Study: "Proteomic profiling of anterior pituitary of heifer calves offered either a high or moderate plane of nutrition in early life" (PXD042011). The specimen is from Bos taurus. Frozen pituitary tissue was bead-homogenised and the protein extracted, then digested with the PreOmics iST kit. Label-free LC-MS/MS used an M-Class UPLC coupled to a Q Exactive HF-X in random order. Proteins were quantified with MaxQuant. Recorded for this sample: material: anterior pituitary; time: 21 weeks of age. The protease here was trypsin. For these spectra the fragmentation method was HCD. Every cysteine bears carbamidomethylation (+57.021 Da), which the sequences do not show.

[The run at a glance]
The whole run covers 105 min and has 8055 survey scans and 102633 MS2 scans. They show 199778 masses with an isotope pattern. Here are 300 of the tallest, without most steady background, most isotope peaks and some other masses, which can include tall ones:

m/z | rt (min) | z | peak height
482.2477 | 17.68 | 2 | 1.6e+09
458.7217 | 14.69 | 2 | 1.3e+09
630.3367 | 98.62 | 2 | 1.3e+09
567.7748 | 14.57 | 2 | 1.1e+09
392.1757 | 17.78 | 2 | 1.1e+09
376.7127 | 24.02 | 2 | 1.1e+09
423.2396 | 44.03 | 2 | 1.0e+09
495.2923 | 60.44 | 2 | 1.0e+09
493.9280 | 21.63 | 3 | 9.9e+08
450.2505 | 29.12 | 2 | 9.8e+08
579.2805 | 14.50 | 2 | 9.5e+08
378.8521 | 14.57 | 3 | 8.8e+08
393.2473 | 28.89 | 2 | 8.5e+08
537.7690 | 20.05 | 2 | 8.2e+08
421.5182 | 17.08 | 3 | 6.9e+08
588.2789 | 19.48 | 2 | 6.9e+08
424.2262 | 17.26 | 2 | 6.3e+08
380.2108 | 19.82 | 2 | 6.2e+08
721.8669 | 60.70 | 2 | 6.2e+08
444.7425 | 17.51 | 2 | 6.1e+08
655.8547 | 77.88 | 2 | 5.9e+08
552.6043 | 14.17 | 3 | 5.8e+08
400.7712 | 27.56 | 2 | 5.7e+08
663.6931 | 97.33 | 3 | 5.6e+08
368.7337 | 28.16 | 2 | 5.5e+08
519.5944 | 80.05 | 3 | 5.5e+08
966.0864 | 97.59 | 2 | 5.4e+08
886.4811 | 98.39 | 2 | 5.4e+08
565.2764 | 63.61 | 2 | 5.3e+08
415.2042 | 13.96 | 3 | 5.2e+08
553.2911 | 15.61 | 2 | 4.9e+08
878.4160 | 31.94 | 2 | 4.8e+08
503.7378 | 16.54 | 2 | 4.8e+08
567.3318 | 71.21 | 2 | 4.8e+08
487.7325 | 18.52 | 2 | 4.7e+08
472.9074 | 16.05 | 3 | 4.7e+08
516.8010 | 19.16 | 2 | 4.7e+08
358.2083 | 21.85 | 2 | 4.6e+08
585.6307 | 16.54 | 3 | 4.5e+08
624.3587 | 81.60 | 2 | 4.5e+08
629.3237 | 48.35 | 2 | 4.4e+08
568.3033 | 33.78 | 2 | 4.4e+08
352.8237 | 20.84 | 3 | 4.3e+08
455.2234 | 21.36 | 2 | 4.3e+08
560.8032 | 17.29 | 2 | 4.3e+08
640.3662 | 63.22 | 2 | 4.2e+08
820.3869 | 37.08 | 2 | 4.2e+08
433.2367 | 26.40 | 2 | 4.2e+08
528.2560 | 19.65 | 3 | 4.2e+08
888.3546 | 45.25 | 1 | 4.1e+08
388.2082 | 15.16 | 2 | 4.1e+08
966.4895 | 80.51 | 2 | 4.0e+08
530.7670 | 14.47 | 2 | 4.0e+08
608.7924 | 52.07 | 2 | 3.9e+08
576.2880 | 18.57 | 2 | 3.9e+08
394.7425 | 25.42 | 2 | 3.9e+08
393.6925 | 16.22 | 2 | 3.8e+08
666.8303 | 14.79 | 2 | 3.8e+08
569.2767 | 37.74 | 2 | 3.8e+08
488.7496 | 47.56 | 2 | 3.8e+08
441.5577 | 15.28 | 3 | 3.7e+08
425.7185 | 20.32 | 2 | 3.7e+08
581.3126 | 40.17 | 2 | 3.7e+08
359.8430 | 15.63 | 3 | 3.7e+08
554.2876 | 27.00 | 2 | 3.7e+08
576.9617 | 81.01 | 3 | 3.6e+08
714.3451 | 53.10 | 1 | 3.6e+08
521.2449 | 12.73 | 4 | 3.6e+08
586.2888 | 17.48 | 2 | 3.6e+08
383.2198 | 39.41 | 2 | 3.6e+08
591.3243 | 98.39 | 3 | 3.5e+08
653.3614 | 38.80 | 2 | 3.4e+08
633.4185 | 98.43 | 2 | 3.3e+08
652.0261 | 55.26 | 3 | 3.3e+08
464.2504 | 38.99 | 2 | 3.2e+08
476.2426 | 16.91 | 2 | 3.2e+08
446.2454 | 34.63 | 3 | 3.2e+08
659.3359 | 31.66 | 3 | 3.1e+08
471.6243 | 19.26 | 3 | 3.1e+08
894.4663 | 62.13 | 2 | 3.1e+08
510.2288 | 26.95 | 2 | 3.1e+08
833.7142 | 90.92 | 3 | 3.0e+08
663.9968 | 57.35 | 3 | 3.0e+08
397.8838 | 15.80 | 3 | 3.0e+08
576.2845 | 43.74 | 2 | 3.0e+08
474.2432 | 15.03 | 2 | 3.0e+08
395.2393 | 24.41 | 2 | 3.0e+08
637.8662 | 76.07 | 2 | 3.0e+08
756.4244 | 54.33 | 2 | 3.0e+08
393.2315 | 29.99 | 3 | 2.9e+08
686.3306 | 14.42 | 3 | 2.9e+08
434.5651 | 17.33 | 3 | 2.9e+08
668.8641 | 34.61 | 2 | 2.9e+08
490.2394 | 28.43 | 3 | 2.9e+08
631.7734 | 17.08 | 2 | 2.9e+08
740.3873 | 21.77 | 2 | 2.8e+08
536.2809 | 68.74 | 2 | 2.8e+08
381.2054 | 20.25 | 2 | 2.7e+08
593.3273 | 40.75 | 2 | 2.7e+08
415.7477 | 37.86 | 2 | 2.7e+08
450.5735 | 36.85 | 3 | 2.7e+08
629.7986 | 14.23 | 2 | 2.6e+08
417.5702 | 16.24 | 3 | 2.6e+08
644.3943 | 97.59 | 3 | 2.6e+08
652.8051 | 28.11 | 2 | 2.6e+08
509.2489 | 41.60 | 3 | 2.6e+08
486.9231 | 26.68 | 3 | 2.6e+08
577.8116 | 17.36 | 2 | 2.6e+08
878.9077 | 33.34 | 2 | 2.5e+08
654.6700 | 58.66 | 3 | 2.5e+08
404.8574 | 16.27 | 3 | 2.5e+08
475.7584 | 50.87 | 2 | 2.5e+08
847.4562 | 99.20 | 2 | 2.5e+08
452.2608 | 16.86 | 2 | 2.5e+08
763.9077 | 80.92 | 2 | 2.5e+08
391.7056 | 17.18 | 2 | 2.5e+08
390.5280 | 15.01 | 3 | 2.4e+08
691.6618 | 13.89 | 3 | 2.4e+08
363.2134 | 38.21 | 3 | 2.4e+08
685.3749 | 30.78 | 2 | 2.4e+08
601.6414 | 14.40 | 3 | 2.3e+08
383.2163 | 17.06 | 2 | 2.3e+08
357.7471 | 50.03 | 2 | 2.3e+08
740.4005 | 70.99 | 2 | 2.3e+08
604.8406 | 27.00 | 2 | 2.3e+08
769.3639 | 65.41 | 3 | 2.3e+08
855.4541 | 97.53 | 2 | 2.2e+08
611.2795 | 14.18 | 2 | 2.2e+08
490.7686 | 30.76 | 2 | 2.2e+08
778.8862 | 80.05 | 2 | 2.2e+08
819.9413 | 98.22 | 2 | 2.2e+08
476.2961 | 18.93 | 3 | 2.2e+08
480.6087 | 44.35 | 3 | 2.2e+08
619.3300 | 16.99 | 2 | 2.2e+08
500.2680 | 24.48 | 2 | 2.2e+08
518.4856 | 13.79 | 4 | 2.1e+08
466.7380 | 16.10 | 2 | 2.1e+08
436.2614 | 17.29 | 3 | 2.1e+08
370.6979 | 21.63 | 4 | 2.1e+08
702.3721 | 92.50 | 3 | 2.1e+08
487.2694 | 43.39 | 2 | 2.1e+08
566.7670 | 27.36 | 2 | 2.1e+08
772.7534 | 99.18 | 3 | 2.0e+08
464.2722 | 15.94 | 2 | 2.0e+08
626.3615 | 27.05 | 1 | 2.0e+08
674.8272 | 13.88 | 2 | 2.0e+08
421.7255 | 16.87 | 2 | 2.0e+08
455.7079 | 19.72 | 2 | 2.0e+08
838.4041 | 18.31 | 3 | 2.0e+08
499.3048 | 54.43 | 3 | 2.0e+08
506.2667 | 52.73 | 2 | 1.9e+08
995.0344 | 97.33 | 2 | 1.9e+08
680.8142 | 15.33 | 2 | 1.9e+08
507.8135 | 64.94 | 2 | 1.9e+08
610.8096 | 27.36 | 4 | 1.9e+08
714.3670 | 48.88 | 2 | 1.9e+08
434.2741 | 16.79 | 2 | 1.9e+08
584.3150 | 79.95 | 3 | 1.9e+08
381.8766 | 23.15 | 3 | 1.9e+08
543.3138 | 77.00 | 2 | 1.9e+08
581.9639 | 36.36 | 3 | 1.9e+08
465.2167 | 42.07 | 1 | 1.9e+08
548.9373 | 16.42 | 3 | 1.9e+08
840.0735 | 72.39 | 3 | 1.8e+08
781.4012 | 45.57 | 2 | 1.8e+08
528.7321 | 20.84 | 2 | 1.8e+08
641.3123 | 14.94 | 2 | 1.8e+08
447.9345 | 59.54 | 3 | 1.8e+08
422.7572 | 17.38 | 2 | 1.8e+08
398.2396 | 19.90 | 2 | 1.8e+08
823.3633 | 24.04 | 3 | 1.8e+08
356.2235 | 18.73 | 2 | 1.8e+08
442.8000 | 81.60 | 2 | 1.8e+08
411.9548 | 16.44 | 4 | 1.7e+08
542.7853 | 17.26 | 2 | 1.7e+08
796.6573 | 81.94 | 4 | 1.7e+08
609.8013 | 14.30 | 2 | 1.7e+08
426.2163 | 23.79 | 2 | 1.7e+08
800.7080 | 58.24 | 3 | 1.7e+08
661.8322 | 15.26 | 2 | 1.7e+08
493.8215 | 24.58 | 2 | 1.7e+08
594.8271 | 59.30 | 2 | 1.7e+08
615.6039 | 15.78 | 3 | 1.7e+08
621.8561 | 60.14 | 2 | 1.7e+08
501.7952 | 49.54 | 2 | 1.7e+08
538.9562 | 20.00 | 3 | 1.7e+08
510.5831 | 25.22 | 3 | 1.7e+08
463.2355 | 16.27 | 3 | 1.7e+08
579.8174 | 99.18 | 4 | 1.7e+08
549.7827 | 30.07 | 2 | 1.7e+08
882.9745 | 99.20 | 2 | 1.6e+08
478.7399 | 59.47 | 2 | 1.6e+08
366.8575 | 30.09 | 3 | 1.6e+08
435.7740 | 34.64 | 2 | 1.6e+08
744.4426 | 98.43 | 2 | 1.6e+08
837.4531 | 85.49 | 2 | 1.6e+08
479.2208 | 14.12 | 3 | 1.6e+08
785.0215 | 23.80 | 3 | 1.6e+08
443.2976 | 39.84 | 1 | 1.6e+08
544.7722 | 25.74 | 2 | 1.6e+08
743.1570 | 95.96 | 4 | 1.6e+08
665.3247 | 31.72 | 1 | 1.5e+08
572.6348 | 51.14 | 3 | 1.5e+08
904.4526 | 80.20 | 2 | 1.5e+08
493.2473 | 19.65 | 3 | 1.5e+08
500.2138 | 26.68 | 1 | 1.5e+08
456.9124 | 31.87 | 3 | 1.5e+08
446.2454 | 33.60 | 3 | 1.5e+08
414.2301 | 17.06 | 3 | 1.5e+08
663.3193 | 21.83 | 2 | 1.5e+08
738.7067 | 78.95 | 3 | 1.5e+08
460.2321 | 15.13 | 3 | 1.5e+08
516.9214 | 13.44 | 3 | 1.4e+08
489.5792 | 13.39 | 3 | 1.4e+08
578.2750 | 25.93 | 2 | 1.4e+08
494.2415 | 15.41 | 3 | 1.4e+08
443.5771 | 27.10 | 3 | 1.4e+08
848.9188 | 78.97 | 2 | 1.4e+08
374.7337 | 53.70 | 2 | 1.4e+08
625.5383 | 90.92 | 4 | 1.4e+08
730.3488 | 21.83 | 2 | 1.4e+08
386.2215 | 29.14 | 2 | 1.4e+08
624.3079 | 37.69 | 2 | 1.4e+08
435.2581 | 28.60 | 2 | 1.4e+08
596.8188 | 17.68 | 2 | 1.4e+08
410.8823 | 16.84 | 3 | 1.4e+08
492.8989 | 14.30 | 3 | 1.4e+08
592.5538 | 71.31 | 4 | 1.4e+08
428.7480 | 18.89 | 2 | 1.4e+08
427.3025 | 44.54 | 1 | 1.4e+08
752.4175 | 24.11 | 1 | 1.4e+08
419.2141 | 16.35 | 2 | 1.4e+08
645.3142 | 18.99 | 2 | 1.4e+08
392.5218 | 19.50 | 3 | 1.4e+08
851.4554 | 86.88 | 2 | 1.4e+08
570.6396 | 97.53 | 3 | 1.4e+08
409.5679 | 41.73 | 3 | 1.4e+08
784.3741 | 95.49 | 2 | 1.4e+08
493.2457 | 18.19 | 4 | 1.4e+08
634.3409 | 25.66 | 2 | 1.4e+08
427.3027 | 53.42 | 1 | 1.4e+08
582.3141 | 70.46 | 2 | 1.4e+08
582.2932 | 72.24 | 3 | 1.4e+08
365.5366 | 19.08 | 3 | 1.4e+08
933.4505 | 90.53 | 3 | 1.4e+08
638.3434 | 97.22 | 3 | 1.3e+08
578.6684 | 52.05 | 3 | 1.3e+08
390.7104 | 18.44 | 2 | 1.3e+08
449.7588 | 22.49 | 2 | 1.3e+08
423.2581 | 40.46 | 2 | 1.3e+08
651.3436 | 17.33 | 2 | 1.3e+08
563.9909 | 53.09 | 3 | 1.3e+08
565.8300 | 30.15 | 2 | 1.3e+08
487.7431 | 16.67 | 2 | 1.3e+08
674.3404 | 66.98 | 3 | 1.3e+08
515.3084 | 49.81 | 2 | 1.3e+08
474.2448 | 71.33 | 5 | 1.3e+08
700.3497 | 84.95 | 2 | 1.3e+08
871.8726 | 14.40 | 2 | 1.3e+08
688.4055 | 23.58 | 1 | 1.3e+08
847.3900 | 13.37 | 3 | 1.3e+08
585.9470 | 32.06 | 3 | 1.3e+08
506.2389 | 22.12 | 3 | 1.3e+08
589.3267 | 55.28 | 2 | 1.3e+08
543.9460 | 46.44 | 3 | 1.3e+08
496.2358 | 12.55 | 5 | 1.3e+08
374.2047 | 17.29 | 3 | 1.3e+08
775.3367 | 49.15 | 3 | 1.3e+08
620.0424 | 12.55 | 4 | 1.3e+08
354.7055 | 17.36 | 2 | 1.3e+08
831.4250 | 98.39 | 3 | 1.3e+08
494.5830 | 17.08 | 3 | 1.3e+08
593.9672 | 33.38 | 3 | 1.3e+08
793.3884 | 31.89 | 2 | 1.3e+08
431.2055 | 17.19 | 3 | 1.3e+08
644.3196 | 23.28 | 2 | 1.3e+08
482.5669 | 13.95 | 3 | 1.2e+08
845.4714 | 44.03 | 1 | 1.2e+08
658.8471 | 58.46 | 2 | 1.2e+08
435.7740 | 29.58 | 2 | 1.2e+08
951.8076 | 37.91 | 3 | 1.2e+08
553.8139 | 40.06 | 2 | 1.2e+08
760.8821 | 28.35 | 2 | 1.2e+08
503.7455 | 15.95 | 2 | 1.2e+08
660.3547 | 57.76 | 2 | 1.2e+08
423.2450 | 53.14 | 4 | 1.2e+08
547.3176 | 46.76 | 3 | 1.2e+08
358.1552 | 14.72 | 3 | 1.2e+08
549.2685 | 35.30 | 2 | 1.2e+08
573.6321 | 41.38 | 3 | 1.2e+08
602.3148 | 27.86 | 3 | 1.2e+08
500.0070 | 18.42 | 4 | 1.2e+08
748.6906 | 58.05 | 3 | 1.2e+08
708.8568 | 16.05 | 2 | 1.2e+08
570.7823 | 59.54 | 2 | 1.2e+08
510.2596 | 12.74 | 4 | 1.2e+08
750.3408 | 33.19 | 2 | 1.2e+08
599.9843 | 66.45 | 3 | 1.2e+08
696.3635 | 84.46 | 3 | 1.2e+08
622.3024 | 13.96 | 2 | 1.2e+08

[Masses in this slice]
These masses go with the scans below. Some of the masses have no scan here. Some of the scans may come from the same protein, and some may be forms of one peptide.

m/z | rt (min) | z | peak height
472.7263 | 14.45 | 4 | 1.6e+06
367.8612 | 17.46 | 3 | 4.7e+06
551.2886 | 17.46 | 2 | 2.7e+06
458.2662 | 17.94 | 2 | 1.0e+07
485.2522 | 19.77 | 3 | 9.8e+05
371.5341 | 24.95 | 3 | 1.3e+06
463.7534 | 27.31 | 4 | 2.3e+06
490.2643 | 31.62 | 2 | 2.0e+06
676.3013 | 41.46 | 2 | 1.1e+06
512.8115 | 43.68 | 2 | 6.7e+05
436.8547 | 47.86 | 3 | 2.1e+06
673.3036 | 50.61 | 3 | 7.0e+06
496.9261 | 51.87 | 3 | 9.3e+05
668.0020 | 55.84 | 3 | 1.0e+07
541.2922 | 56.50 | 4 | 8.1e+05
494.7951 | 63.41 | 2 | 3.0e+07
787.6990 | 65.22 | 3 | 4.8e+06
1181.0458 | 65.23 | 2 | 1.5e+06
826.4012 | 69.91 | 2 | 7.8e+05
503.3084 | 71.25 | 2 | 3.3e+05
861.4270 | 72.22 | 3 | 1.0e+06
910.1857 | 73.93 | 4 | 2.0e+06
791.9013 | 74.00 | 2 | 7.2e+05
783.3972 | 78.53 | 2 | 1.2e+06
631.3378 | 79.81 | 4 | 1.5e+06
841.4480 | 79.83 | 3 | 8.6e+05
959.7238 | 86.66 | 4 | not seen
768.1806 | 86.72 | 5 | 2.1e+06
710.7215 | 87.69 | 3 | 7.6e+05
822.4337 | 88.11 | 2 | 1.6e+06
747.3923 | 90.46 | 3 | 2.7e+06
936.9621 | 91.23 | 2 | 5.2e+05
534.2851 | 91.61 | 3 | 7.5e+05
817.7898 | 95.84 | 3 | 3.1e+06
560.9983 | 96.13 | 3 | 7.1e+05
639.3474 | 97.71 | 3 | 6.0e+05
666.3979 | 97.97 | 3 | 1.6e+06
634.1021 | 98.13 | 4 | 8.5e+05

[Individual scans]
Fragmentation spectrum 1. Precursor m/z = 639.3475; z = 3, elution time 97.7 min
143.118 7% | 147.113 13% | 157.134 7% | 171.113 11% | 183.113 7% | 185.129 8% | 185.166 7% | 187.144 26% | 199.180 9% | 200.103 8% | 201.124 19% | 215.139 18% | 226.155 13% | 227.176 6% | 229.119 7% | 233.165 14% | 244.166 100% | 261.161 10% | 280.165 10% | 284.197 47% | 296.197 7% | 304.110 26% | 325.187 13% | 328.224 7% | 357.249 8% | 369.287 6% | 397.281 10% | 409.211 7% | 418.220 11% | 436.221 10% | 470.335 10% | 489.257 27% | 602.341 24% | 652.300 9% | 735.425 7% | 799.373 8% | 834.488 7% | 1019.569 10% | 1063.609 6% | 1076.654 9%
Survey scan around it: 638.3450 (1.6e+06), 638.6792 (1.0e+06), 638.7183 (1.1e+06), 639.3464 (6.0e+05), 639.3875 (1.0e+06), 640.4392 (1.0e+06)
Fragment assignments:
ion	m/z
y3	418.220
y4	489.257
y5	602.341
Top hit: VSITELAQASNSLIAWGR (60%)
From: DDRGK domain-containing protein 1 (DDRGK1, Q1LZB0), if the peptide is right

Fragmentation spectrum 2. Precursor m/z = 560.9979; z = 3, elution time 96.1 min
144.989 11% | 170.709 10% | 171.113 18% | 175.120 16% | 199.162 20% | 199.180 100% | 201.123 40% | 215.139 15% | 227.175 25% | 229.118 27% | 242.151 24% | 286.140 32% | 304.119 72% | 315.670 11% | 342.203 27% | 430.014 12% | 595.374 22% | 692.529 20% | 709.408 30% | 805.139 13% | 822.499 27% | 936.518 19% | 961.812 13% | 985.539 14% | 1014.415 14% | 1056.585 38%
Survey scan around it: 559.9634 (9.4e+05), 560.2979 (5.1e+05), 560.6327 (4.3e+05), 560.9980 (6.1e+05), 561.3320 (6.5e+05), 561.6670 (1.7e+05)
Fragment assignments:
ion	m/z
int IG	171.113
y1	175.120
a2	199.180
int LD-CO	201.123
b2	227.175
int LD	229.118
int GLA	242.151
int DIG	286.140
b3	342.203
y5	595.374
y6	709.408
y7	822.499
y8	985.539
y9	1056.585
Top hit: ILDIGLAYINHLVAR (99%)
From: Vacuolar protein sorting-associated protein 41 homolog (VPS41, A0A3Q1LTK2)

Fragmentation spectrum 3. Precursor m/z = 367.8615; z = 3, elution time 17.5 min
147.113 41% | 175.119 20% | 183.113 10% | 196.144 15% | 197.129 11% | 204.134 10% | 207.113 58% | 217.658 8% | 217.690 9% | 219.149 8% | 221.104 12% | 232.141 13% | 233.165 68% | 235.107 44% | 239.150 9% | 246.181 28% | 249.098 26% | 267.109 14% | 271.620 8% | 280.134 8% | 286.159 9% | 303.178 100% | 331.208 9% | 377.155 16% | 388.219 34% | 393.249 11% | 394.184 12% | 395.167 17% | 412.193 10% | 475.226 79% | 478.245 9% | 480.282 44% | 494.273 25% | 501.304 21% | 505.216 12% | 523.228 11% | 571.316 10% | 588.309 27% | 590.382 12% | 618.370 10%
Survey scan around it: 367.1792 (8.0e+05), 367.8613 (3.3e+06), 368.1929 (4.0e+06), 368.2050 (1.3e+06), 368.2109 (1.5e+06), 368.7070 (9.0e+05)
Fragment assignments:
ion	m/z
y1	147.113
y3^2	197.129
y2	246.181
b2-H2O	249.098
b2	267.109
b3-H2O	377.155
y3	393.249
int HQQ	394.184
b3	395.167
y4	480.282
b4-H2O	505.216
b4	523.228
Top hit: EHQQVSFVK (99%)
From: Glutaredoxin-3 (GLRX3, Q58DA7)

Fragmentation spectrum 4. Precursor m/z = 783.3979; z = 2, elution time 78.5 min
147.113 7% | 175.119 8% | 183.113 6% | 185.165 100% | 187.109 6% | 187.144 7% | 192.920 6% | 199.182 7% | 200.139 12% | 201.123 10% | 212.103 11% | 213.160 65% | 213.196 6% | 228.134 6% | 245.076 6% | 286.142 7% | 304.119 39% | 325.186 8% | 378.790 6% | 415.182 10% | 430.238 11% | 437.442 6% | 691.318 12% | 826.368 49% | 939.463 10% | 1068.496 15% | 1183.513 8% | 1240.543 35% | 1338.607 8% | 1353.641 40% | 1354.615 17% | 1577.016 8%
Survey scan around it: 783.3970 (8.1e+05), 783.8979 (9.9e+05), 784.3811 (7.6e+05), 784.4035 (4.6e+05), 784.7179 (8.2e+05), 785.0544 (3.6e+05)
Fragment assignments:
ion	m/z
a2	185.165
b2	213.160
y2-H2O	245.076
int LGDE	415.182
y6	826.368
y7	939.463
y8	1068.496
y9	1183.513
y10	1240.543
y11	1353.641
Top hit: VILGDELPRFYDE (99%)
From: Proteasome subunit beta type-9 (PSMB9, Q3SZC2)

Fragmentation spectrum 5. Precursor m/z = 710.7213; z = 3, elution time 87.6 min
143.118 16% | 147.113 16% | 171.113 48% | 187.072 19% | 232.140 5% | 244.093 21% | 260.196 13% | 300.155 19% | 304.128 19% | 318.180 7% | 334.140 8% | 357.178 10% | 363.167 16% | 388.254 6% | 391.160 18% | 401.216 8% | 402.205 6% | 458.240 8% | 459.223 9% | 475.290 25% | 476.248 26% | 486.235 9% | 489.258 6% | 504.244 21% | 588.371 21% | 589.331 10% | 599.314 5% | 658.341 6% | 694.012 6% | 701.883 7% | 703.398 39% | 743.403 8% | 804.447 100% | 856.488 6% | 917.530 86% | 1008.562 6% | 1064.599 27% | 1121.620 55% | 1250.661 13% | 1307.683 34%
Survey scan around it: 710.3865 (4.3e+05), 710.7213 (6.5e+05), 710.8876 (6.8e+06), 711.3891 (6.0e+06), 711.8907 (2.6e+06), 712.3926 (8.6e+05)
Fragment assignments:
ion	m/z
y2	232.140
y4	489.258
b7	743.403
b8	856.488
Top hit: GRVSITELAQASNSLIAWGR picked at isotope +1 (60%)
From: DDRGK domain-containing protein 1 (DDRGK1, Q1LZB0), if the peptide is right

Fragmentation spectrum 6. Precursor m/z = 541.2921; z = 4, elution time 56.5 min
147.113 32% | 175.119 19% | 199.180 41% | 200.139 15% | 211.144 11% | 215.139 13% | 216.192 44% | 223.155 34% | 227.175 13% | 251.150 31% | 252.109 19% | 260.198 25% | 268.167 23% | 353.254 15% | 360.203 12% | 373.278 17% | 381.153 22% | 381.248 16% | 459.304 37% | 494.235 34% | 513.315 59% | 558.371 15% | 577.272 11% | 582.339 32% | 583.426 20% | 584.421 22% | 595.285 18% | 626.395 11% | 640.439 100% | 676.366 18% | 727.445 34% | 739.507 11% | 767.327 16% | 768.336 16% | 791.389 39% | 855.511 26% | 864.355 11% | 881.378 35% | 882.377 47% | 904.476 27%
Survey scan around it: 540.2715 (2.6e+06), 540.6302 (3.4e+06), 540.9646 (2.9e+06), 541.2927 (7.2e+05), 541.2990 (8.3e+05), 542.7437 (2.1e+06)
Fragment assignments:
ion	m/z
y1	147.113
a2	200.139
y4	459.304
y5	558.371
Top hit: NIHINDNVLHSAFEVGVRK (60%)
From: GDP-L-fucose synthase (GFUS, A0A3Q1M2A1), if the peptide is right
Likely co-fragmented peptide: HNELTGDNVGPLILK, 3+, precursor 540.63. Ions: b2 252.109, y2 260.198, y3 373.278, b3 381.153, b4 494.235, b5 595.285, y6 640.439, y7 739.507, b7 767.327, b8 881.378

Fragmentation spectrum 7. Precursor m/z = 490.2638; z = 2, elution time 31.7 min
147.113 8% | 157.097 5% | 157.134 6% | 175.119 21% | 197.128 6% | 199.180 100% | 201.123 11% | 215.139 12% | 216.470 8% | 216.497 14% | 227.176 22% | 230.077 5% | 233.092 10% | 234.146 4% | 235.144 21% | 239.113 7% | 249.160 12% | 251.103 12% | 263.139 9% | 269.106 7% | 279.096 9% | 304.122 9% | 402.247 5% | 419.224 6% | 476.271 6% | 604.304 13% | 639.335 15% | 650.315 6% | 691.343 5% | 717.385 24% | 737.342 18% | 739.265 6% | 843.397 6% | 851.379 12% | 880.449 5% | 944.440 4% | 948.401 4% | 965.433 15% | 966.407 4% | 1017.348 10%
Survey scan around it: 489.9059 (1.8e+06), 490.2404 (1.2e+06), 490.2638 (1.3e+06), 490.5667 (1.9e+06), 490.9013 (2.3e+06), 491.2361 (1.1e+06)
Fragment assignments:
ion	m/z
y1	175.119
a2	235.144
b2	263.139
y3	402.247
y5	604.304
y6	717.385
y7	880.449
Top hit: VYLSDNIR (98%)
From: Nucleoporin 210 (NUP210, F1MPW7)

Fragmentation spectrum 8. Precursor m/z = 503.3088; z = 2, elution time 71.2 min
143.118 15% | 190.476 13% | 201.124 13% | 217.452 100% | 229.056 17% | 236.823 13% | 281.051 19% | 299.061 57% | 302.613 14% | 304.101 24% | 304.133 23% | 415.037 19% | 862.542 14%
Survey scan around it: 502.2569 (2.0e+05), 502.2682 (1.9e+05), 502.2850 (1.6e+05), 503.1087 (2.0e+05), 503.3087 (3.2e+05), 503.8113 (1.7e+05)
Fragment assignments: -
Top hit: none found

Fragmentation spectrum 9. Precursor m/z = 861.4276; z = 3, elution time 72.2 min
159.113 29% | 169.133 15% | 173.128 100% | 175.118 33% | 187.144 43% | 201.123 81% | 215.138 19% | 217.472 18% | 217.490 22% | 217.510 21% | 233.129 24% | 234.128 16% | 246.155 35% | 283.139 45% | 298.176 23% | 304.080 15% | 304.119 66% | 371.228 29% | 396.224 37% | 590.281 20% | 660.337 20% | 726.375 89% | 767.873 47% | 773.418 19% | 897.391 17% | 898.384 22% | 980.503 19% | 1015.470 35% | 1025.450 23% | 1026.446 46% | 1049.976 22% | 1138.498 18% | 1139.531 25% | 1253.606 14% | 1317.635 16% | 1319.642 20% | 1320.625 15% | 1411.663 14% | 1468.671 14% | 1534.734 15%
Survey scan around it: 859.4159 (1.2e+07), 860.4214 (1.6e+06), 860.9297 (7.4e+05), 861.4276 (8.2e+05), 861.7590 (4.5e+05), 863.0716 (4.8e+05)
Fragment assignments:
ion	m/z
a2	173.128
y1	175.118
b2	201.123
b4	371.228
y6	726.375
y9	1015.470
y13	1411.663
y14	1468.671
Top hit: SLLGLDSGELQGGPELSSDPSMHVR picked at isotope +1 (90%)
From: Tuberin (TSC2, A0A3Q1MMP5)

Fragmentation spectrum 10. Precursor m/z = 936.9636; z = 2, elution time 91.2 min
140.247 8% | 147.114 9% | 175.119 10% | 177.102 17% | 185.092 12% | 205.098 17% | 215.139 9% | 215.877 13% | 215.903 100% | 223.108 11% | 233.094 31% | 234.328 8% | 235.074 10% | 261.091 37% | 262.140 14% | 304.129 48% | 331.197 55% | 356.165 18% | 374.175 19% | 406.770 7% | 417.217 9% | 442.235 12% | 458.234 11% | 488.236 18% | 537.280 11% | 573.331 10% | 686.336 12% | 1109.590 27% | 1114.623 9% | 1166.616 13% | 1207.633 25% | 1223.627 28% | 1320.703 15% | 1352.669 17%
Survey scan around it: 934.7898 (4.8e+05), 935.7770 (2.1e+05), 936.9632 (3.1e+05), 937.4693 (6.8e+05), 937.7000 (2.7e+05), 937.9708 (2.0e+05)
Fragment assignments:
ion	m/z
y1	147.114
int PS	185.092
a2	233.094
b2	261.091
y3	331.197
b3-H2O	356.165
b3	374.175
y4-H2O	442.235
int PGPWV	537.280
y5	573.331
y10	1109.590
y11	1166.616
y12	1223.627
y13	1352.669
Top hit: EMLFEGGPGPWVLEPSK (99%)
From: Nucleoporin 210 (NUP210, F1MPW7)

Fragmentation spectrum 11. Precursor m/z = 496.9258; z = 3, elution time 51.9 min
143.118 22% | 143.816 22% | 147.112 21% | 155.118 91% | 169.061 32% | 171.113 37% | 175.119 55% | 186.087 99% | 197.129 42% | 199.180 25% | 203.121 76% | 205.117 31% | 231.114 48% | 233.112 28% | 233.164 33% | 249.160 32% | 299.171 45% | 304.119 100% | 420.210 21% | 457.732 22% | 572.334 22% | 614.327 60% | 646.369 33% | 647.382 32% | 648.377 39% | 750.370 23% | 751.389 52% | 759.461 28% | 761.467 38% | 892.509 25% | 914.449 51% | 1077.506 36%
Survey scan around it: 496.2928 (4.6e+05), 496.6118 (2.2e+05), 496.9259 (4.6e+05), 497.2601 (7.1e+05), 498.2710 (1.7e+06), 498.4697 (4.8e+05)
Fragment assignments:
ion	m/z
a2	143.118
b2	171.113
y1	175.119
b3	299.171
y6^2	457.732
y4	614.327
y5	751.389
y6	914.449
y7	1077.506
Top hit: IGQLYYHYYLR (99%)
From: Suppressor of cancer cell invasion (SCAI, A0A3Q1M5I0)

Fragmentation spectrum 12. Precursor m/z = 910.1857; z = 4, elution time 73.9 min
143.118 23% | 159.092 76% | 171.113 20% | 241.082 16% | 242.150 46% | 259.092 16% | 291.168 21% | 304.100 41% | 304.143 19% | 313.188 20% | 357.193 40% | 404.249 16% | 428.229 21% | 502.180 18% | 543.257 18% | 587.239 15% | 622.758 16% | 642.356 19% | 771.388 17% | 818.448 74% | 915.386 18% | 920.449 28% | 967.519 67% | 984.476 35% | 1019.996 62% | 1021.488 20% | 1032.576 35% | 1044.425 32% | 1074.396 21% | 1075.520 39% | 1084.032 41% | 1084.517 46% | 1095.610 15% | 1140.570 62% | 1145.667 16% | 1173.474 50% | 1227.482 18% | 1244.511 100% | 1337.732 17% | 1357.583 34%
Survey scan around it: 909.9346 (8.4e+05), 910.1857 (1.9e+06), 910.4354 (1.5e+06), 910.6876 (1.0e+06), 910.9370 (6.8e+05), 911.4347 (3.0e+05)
Fragment assignments:
ion	m/z
a2	143.118
W immonium	159.092
b2	171.113
int EE-H2O	241.082
int IQ	242.150
int EE	259.092
y3	291.168
int IQA	313.188
b3	357.193
y4	404.249
b4	428.229
int ENEE	502.180
b5	543.257
y6	642.356
y7	771.388
b8	915.386
y16^2	920.449
y9	967.519
y17^2	984.476
y18^2	1019.996
b9	1044.425
y19-NH3^2	1075.520
y19^2	1084.032
y10	1095.610
y20^2	1140.570
b10	1173.474
b11-NH3	1227.482
b11	1244.511
y12	1337.732
b12	1357.583
Top hit: VAWADENEEEAIIQAQEEEDIEKPVETHLSGK picked at isotope +1 (99%)
From: DDRGK domain-containing protein 1 (DDRGK1, Q1LZB0)

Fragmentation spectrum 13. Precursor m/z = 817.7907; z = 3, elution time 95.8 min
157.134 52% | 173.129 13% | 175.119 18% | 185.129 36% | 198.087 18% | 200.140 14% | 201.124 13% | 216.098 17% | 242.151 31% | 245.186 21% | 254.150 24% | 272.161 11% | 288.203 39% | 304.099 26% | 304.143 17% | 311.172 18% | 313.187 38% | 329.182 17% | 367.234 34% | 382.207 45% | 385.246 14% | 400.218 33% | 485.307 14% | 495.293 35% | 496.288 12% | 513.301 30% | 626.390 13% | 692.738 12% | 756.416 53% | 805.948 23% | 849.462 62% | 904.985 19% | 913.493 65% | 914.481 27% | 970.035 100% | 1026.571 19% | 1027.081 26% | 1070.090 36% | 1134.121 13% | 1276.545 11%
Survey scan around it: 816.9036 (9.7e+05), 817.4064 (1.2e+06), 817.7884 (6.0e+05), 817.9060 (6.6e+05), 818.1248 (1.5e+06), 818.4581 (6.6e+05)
Fragment assignments:
ion	m/z
a2	157.134
int SL-CO	173.129
y1	175.119
b2	185.129
int QS-H2O	198.087
int SL	201.124
int QS	216.098
int LQ	242.151
y2	288.203
int LQS-H2O	311.172
b3	313.187
int LQS	329.182
b4-H2O	382.207
b4	400.218
a5	485.307
b5-H2O	495.293
b5	513.301
b6	626.390
y13^2	756.416
y14^2	805.948
y15^2	849.462
y16-NH3^2	904.985
y16^2	913.493
y17^2	970.035
y18^2	1026.571
y18^2+i	1027.081
y19^2	1070.090
y20^2	1134.121
Top hit: ALQSLLQSVPLSELREQAAELR (90%)
From: 26S proteasome non-ATPase regulatory subunit 5 (PSMD5, Q0P5A6)

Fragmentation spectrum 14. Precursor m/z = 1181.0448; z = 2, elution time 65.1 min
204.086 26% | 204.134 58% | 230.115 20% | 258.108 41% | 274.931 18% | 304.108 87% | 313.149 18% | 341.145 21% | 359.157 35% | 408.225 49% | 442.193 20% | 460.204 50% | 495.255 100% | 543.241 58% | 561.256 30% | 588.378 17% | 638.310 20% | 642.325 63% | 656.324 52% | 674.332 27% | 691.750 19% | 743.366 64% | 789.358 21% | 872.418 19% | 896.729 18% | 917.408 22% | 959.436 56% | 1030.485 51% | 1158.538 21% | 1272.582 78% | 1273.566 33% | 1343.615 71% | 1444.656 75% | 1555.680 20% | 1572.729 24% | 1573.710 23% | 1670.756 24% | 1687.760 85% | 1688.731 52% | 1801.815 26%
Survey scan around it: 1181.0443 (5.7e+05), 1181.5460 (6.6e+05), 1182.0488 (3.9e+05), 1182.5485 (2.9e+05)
Fragment assignments:
ion	m/z
y2	204.134
int TQ	230.115
int QE	258.108
b3-H2O	313.149
int TQE-H2O	341.145
int TQE	359.157
y4	408.225
b4-H2O	442.193
b4	460.204
y5	495.255
b5-H2O	543.241
b5	561.256
y6	642.325
b6-H2O	656.324
b6	674.332
y7	743.366
b7	789.358
y8	872.418
b8	917.408
y9	959.436
y10	1030.485
y11	1158.538
y12	1272.582
y13	1343.615
y14	1444.656
y15-NH3	1555.680
y15	1572.729
y16-NH3	1670.756
y16	1687.760
Top hit: TTQETIDQTANQASETFSGFGK (99%)
From: Adiposis regulatory factor (ADIRF, Q2NKR5)

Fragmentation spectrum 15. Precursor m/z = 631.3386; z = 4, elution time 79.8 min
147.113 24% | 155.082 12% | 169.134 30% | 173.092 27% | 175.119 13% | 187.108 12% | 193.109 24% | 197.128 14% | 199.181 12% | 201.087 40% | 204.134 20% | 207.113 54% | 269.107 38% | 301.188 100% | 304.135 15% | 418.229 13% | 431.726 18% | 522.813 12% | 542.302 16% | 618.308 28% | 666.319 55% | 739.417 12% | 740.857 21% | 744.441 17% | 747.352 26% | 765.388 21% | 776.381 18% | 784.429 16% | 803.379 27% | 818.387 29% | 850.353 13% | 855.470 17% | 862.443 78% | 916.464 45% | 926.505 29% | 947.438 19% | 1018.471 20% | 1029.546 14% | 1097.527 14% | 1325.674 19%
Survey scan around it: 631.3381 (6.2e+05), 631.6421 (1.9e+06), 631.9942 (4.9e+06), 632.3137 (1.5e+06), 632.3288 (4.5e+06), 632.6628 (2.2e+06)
Fragment assignments:
ion	m/z
y1	175.119
b5	542.302
y7	739.417
b7	784.429
b8	855.470
b9	926.505
y10	1097.527
Top hit: RGQTVIEAALTSVVDQDGGVHTLR (90%)
From: Nucleoporin 210 (NUP210, F1MPW7)
Likely co-fragmented peptide: AELEYGLVAEAEAEAAEK, 3+, precursor 631.64. Ions: y1 147.113, b2 201.087, y4 418.229, y6 618.308, y7 747.352, b7 776.381, y8 818.387, y10 1018.471

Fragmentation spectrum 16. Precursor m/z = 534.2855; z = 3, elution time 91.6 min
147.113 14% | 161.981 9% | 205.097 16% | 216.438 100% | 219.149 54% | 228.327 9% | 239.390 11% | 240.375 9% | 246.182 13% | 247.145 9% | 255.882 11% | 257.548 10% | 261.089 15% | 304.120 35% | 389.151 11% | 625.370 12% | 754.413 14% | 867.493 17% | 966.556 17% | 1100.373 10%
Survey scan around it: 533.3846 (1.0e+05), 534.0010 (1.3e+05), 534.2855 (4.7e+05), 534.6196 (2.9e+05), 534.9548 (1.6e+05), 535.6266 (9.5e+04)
Fragment assignments:
ion	m/z
y1	147.113
a2	219.149
y2	246.182
b2	247.145
int GAME	389.151
y5	625.370
y6	754.413
y7	867.493
y8	966.556
Top hit: VFGAMEVLEHLEVK (99%)
From: Nucleoporin 210 (NUP210, F1MPW7)

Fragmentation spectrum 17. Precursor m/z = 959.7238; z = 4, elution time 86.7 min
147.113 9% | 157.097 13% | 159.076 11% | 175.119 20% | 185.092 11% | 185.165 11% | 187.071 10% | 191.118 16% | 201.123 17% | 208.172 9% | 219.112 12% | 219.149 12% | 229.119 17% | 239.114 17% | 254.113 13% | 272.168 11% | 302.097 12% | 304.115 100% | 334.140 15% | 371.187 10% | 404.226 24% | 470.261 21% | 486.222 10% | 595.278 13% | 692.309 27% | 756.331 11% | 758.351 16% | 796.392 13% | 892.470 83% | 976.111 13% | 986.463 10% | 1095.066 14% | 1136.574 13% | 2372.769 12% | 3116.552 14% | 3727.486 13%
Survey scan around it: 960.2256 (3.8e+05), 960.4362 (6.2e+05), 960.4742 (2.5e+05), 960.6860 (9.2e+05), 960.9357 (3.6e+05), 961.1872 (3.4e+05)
Fragment assignments:
ion	m/z
y1	175.119
b2	239.114
int TSD	304.115
b5	595.278
b6	758.351
y7	892.470
b8	986.463
Top hit: HTLDQYVESDYTLLYLHHGLTSDNKPSFSWLR (60%)
From: Rho GTPase activating protein 1 (ARHGAP1, F6RWK1), if the peptide is right

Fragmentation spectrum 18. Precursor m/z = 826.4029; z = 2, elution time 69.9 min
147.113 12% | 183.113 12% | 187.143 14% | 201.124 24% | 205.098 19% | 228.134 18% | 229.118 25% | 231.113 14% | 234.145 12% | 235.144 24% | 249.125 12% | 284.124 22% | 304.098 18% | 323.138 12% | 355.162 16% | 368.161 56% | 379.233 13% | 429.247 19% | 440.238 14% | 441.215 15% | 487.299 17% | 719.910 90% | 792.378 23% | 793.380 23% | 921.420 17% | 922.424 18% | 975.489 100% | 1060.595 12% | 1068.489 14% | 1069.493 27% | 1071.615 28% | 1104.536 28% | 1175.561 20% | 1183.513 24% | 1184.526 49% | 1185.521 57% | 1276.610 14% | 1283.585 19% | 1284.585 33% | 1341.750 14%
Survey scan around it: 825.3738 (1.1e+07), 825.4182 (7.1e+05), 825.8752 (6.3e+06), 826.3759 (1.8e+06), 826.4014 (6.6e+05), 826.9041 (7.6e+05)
Fragment assignments:
ion	m/z
a2	201.124
b2	229.118
y5	487.299
y9	975.489
y10	1104.536
y11	1175.561
y12	1276.610
Top hit: EVFTAEPEFDAALGR (90%)
From: Nucleoporin 210 (NUP210, F1MPW7)

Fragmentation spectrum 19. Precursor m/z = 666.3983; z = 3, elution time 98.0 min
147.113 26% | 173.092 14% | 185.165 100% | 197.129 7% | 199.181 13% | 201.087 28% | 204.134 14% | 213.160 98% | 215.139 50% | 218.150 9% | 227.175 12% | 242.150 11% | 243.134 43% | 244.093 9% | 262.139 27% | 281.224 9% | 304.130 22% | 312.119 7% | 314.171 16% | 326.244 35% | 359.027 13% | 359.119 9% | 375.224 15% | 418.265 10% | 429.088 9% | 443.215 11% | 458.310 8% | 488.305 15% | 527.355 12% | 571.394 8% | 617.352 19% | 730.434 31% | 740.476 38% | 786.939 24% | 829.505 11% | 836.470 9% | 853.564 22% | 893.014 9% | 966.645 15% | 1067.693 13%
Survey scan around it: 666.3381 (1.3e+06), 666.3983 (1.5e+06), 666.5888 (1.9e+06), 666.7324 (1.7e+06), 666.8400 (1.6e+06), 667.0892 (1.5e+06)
Fragment assignments:
ion	m/z
y1	147.113
a2	185.165
int TL-H2O	197.129
int LL-CO	199.181
y2	204.134
b2	213.160
int TL	215.139
int LL	227.175
int GAD	244.093
b3	326.244
int GADD	359.119
y5	527.355
y7	740.476
y15^2	786.939
y16^2	836.470
y8	853.564
y17^2	893.014
y9	966.645
y10	1067.693
Top hit: VLLVGADDFTLLGRPLLGK (99%)
From: Large ribosomal subunit protein bL21m (MRPL21, Q2TBS2)

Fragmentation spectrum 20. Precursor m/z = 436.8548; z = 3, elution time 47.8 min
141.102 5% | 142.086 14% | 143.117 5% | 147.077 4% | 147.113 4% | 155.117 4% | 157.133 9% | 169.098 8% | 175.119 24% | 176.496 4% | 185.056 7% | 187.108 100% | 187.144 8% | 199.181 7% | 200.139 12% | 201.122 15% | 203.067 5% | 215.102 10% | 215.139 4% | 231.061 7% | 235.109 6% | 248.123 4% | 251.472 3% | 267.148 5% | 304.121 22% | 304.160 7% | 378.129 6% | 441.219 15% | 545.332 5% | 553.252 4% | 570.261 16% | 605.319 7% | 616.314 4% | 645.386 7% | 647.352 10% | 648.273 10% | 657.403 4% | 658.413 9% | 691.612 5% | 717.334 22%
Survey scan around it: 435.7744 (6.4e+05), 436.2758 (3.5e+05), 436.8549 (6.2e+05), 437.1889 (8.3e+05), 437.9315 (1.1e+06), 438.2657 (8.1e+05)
Fragment assignments:
ion	m/z
y1	175.119
a2	187.108
int DD-CO	203.067
b2	215.102
int DD	231.061
y2	304.160
int DDF	378.129
y3	441.219
y4	570.261
y5	717.334
Top hit: DVDDFFEHER (99%)
From: Sorting nexin 6 (SNX6, A0AAA9TVM3)

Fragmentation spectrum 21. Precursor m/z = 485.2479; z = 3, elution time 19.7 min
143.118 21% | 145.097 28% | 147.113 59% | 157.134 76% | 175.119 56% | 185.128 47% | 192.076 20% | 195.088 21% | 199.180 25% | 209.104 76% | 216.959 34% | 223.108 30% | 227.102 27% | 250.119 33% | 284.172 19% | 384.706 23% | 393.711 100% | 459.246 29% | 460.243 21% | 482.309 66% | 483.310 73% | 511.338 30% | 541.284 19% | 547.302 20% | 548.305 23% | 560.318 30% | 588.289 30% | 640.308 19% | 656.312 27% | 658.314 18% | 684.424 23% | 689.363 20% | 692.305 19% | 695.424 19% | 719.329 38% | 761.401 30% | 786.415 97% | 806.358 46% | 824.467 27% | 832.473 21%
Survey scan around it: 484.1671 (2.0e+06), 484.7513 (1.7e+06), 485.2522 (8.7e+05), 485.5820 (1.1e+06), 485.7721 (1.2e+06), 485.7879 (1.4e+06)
Fragment assignments:
ion	m/z
y1	175.119
y4	460.243
b13^2	640.308
Top hit: KESSYVGSVGTSPR (40%)
From: FERM and PDZ domain containing 3 (FRMPD3, G3X6D0), if the peptide is right

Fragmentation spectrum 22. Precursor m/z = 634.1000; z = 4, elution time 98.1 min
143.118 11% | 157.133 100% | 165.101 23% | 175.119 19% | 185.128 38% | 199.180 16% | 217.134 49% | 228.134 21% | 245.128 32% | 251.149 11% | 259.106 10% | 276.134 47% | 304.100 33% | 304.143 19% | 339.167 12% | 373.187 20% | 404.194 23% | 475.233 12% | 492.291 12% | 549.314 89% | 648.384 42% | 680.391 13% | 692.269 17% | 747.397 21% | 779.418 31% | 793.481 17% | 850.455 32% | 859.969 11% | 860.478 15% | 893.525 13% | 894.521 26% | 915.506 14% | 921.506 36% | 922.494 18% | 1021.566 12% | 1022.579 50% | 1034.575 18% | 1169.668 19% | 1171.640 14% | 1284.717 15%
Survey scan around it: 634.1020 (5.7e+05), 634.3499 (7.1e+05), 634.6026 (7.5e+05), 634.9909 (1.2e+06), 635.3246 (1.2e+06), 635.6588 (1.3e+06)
Fragment assignments:
ion	m/z
a2	157.133
y1	175.119
b2	185.128
int QV	228.134
int IH	251.149
int FQ	276.134
int AAMV	373.187
int FQQ	404.194
y4	492.291
y5	549.314
y6	648.384
y7	779.418
y8	850.455
y16^2	859.969
y16^2+i	860.478
y17-NH3^2	915.506
y9	921.506
b19^2	1021.566
y10	1034.575
y11	1171.640
y12	1284.717
Top hit: ALFQQVQPTHVIHLAAMVGGLFR (99%)
From: GDP-L-fucose synthase (GFUS, A0A3Q1M2A1)

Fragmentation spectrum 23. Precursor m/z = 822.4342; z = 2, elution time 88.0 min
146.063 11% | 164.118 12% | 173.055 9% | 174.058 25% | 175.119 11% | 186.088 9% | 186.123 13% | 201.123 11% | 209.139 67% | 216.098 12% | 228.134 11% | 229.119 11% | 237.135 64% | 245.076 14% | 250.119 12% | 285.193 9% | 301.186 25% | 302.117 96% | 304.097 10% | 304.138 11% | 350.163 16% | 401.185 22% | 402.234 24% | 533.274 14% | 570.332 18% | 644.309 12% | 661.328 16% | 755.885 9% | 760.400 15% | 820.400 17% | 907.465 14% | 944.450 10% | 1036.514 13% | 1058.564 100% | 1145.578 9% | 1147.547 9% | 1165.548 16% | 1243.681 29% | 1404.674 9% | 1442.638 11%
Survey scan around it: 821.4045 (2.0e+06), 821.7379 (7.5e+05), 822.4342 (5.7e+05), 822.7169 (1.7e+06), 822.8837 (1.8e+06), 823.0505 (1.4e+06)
Fragment assignments:
ion	m/z
a1	146.063
b1	174.058
y1	175.119
int VGK	285.193
b2	302.117
b3	401.185
y8	1058.564
y10	1243.681
Top hit: [Acetyl]-MQVGKPILYSYFR (90%)
From: maleylacetoacetate isomerase (GSTZ1, A0A3Q1MF01)

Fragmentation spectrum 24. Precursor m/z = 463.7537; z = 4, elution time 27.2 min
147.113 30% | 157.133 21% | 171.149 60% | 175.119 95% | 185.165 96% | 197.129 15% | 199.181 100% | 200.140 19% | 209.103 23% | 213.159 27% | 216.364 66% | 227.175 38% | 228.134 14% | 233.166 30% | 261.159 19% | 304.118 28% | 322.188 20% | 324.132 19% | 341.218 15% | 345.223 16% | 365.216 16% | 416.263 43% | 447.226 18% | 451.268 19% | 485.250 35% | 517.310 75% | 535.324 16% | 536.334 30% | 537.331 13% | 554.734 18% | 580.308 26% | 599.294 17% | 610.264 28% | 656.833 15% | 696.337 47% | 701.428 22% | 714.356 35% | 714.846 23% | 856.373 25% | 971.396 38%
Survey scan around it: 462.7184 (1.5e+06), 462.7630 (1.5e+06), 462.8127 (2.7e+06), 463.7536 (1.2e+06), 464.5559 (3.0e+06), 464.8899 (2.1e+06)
Fragment assignments:
ion	m/z
y1	175.119
a2	199.181
b2	227.175
y14^3	580.308
y10^2	656.833
y11^2	714.356
Top hit: LLVVDKETDEELHRR (90%)
From: Na(+)/H(+) exchange regulatory cofactor NHE-RF (NHERF2, G3N1L5)

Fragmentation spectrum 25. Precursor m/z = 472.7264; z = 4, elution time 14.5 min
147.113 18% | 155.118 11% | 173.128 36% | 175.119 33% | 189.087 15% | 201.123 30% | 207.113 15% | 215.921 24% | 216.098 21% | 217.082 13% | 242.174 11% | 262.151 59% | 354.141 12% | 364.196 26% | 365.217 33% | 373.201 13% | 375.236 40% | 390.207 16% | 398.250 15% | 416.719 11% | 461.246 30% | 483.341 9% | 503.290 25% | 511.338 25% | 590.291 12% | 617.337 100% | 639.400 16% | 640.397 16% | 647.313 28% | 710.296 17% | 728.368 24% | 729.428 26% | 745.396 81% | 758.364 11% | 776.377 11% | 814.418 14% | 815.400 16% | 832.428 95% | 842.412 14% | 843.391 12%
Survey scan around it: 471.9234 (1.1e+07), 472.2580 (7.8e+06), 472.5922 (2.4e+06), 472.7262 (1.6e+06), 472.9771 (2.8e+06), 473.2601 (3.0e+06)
Fragment assignments:
ion	m/z
y1	175.119
y2	262.151
y3	375.236
y4	503.290
y13^2	815.400
Top hit: EAGDEFVQHNAWQLSR picked at isotope +1 (80%)
Likely co-fragmented peptide: LRGALQQGEASQR, 3+, precursor 471.92. Ions: y3 390.207, b4 398.250, y4 461.246, b5 511.338, y5 590.291, y6 647.313

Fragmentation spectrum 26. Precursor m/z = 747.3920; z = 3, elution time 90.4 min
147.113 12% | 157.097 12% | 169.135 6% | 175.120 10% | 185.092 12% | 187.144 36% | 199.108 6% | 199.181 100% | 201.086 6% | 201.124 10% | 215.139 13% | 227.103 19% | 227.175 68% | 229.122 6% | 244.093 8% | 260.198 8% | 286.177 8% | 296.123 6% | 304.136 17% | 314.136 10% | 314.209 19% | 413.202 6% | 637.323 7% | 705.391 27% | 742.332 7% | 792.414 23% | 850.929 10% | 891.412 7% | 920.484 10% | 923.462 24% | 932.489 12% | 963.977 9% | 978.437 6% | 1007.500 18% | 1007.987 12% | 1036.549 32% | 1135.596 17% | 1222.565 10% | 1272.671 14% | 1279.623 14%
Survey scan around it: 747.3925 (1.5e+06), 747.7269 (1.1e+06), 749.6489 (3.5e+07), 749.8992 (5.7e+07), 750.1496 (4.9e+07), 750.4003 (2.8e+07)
Fragment assignments:
ion	m/z
y1	147.113
int SP-CO	157.097
int SP	185.092
int PE-CO	199.108
a2	199.181
int EA	201.086
int LS	201.124
int PE	227.103
b2	227.175
y2	260.198
int SPE-H2O	296.123
int SPE	314.136
b3	314.209
int SPEV	413.202
y6	705.391
y7	792.414
y15^2	850.929
y8	923.462
y17^2	963.977
y18^2	1007.500
y9	1036.549
y10	1135.596
y11	1272.671
Top hit: LLSPEVEAEHVLMSPNSFIK (99%)
From: Nucleoporin 210 (NUP210, F1MPW7)

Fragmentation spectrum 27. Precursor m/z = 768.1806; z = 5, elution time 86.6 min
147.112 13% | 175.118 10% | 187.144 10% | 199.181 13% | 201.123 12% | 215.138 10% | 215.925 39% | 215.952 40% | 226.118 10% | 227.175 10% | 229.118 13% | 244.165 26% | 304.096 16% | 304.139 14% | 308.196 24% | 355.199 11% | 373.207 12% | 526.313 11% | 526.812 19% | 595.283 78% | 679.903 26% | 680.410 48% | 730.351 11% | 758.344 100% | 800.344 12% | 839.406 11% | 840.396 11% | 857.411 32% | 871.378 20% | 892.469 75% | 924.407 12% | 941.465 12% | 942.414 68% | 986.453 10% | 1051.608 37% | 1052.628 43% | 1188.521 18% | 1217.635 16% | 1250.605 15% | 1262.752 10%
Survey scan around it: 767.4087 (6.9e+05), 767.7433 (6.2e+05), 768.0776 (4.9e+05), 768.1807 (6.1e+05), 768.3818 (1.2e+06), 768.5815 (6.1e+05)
Fragment assignments:
ion	m/z
y1	175.118
b5	595.283
a6	730.351
b6	758.344
b7-H2O	839.406
b7-NH3	840.396
b7	857.411
y7	892.469
y16^2	941.465
b8	986.453
b10	1188.521
b21^2	1250.605
Top hit: HTLDQYVESDYTLLYLHHGLTSDNKPSFSWLR picked at isotope +1 (90%)
From: Rho GTPase activating protein 1 (ARHGAP1, F6RWK1)

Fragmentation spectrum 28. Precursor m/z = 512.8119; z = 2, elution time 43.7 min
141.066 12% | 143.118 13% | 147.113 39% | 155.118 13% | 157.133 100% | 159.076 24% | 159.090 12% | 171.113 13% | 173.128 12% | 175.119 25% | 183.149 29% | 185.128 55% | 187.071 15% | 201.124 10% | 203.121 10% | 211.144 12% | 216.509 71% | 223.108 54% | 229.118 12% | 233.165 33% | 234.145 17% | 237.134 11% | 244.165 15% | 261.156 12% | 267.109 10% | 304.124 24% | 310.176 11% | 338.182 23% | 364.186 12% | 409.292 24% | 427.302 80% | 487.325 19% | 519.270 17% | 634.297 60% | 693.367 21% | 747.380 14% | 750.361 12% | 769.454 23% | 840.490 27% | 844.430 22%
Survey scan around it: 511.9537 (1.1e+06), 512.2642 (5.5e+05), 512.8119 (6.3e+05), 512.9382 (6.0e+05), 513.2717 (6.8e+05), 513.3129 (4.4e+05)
Fragment assignments:
ion	m/z
y1	147.113
a2	157.133
b2	185.128
y4	487.325
y7	769.454
y8	840.490
Top hit: ALAGPQNLIK (90%)
From: Rho guanine nucleotide exchange factor 37 (ARHGEF37, F1MJ96)

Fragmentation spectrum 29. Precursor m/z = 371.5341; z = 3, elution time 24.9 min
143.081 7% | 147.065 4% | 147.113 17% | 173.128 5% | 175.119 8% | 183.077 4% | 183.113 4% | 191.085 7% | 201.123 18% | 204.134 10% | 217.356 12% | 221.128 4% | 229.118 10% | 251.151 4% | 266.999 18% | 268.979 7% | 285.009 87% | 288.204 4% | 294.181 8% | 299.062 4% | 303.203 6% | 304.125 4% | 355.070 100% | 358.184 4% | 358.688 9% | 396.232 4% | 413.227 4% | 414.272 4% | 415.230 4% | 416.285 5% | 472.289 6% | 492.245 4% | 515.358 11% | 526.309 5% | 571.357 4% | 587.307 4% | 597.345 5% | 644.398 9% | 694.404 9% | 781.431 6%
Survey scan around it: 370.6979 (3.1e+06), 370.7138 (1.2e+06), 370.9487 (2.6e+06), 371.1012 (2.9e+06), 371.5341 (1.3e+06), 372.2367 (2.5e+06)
Fragment assignments:
ion	m/z
a2	173.128
y1	175.119
b2-H2O	183.113
b2	201.123
y3	413.227
y4	526.309
y5	597.345
y6	694.404
y7	781.431
Top hit: ISMSPALHTR (90%)
From: Nucleoporin 210 (NUP210, F1MPW7)

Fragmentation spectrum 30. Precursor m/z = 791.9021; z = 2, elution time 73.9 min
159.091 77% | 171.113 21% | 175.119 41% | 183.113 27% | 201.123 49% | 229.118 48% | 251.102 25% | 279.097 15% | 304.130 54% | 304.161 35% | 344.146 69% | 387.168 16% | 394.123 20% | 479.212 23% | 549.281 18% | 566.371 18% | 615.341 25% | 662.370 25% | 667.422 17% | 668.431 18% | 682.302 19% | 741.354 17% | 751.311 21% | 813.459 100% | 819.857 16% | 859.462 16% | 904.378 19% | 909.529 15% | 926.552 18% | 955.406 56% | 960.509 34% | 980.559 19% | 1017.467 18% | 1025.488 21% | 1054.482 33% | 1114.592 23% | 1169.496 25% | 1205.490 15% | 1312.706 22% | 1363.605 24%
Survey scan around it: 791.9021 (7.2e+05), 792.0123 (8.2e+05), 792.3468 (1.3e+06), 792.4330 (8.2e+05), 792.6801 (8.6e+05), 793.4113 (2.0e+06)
Fragment assignments:
ion	m/z
y1	175.119
y2	304.161
y5	615.341
y7	859.462
y8	960.509
Top hit: YLCSVTMLPLTER (90%)
From: Nucleoporin 210 (NUP210, F1MPW7)

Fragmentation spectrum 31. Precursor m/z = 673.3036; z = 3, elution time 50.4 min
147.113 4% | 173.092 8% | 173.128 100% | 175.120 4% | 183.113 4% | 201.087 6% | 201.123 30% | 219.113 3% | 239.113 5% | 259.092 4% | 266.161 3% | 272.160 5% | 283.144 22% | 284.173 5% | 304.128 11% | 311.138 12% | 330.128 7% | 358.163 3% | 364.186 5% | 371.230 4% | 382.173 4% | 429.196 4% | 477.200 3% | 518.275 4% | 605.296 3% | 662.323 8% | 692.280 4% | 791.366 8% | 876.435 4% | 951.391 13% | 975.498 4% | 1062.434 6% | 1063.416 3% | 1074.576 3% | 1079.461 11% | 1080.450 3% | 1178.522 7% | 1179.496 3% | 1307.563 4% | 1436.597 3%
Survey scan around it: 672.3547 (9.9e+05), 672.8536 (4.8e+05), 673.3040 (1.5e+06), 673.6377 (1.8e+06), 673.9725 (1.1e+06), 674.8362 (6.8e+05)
Fragment assignments:
ion	m/z
y1	147.113
int AE-CO	173.092
a2	173.128
b2-H2O	183.113
int AE	201.087
b2	201.123
int FA	219.113
int EE	259.092
y2-H2O	266.161
int YF-CO	283.144
y2	284.173
int YF	311.138
int AEE	330.128
b3	364.186
int YFA	382.173
int AEEV	429.196
int FAEE	477.200
y4	518.275
y5	605.296
y6	662.323
y7	791.366
y8	951.391
y9-NH3	1062.434
y9	1079.461
y10	1178.522
y11	1307.563
y12	1436.597
Top hit: TVYFAEEVQCEGSSFHK (99%)
From: Cysteine and glycine-rich protein 1 (CSRP1, Q3MHY1)

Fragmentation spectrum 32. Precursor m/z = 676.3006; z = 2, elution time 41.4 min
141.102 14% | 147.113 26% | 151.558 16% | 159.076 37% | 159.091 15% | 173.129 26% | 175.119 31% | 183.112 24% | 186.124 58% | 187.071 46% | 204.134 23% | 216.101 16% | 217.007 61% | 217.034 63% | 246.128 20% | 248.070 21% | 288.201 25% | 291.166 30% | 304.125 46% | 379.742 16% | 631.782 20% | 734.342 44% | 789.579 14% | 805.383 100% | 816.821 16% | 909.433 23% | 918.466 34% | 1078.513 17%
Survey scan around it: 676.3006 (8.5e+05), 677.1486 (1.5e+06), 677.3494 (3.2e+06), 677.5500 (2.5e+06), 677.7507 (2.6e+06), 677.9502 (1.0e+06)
Fragment assignments:
ion	m/z
y1	147.113
a2	159.076
W immonium	159.091
y2-H2O	186.124
b2	187.071
y2	204.134
int SC	248.070
y3	291.166
y6	734.342
y7	805.383
y8	918.466
Top hit: DASCLAEQWSGK (99%)
From: Protein canopy homolog 3 (CNPY3, Q0P5N1)

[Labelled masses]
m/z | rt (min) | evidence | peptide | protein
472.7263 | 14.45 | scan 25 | EAGDEFVQHNAWQLSR picked at isotope +1 (uncertain) | -
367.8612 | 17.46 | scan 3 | EHQQVSFVK | GLRX3
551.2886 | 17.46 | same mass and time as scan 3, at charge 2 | EHQQVSFVK | GLRX3
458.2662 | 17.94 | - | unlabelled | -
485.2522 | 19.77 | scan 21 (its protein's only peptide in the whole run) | KESSYVGSVGTSPR (only a guess) | FRMPD3, if the peptide is right (rests on one peptide)
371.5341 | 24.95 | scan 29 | ISMSPALHTR | NUP210
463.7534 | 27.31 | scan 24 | LLVVDKETDEELHRR | NHERF2
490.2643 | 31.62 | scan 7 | VYLSDNIR | NUP210
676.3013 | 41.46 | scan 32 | DASCLAEQWSGK | CNPY3
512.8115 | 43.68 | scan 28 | ALAGPQNLIK | ARHGEF37
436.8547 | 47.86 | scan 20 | DVDDFFEHER | SNX6
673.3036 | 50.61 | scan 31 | TVYFAEEVQCEGSSFHK | CSRP1
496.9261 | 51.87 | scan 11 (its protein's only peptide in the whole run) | IGQLYYHYYLR | SCAI (rests on one peptide)
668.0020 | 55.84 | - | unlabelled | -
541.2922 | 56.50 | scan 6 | NIHINDNVLHSAFEVGVRK (uncertain) | GFUS, if the peptide is right
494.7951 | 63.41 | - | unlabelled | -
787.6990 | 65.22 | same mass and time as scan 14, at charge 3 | TTQETIDQTANQASETFSGFGK | ADIRF
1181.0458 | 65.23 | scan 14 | TTQETIDQTANQASETFSGFGK | ADIRF
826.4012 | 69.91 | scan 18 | EVFTAEPEFDAALGR | NUP210
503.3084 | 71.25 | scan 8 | unlabelled | -
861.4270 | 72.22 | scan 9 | SLLGLDSGELQGGPELSSDPSMHVR picked at isotope +1 | TSC2
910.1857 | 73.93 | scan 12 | VAWADENEEEAIIQAQEEEDIEKPVETHLSGK picked at isotope +1 | DDRGK1
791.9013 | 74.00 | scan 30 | YLCSVTMLPLTER | NUP210
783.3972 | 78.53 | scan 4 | VILGDELPRFYDE | PSMB9
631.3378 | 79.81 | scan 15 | RGQTVIEAALTSVVDQDGGVHTLR | NUP210
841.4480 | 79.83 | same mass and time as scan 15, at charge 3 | RGQTVIEAALTSVVDQDGGVHTLR | NUP210
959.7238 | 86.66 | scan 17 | HTLDQYVESDYTLLYLHHGLTSDNKPSFSWLR (uncertain) | ARHGAP1, if the peptide is right
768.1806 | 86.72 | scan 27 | HTLDQYVESDYTLLYLHHGLTSDNKPSFSWLR picked at isotope +1 | ARHGAP1
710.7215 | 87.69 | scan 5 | GRVSITELAQASNSLIAWGR picked at isotope +1 (uncertain) | DDRGK1, if the peptide is right
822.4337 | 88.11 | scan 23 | [Acetyl]-MQVGKPILYSYFR | GSTZ1
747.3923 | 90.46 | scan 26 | LLSPEVEAEHVLMSPNSFIK | NUP210
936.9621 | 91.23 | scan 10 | EMLFEGGPGPWVLEPSK | NUP210
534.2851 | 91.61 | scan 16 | VFGAMEVLEHLEVK | NUP210
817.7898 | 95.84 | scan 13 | ALQSLLQSVPLSELREQAAELR | PSMD5
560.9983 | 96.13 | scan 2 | ILDIGLAYINHLVAR | VPS41
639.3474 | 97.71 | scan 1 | VSITELAQASNSLIAWGR (uncertain) | DDRGK1, if the peptide is right
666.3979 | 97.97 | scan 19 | VLLVGADDFTLLGRPLLGK | MRPL21
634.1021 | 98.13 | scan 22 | ALFQQVQPTHVIHLAAMVGGLFR | GFUS

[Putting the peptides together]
- Scans 7, 10, 15, 16, 18, 26, 29 and 30: 8 peptides of Nucleoporin 210 (NUP210, F1MPW7). These scans cover residues 382-389, 418-441, 663-679, 1290-1309, 1381-1390, 1628-1655 and 1713-1726 of its 1889 residues.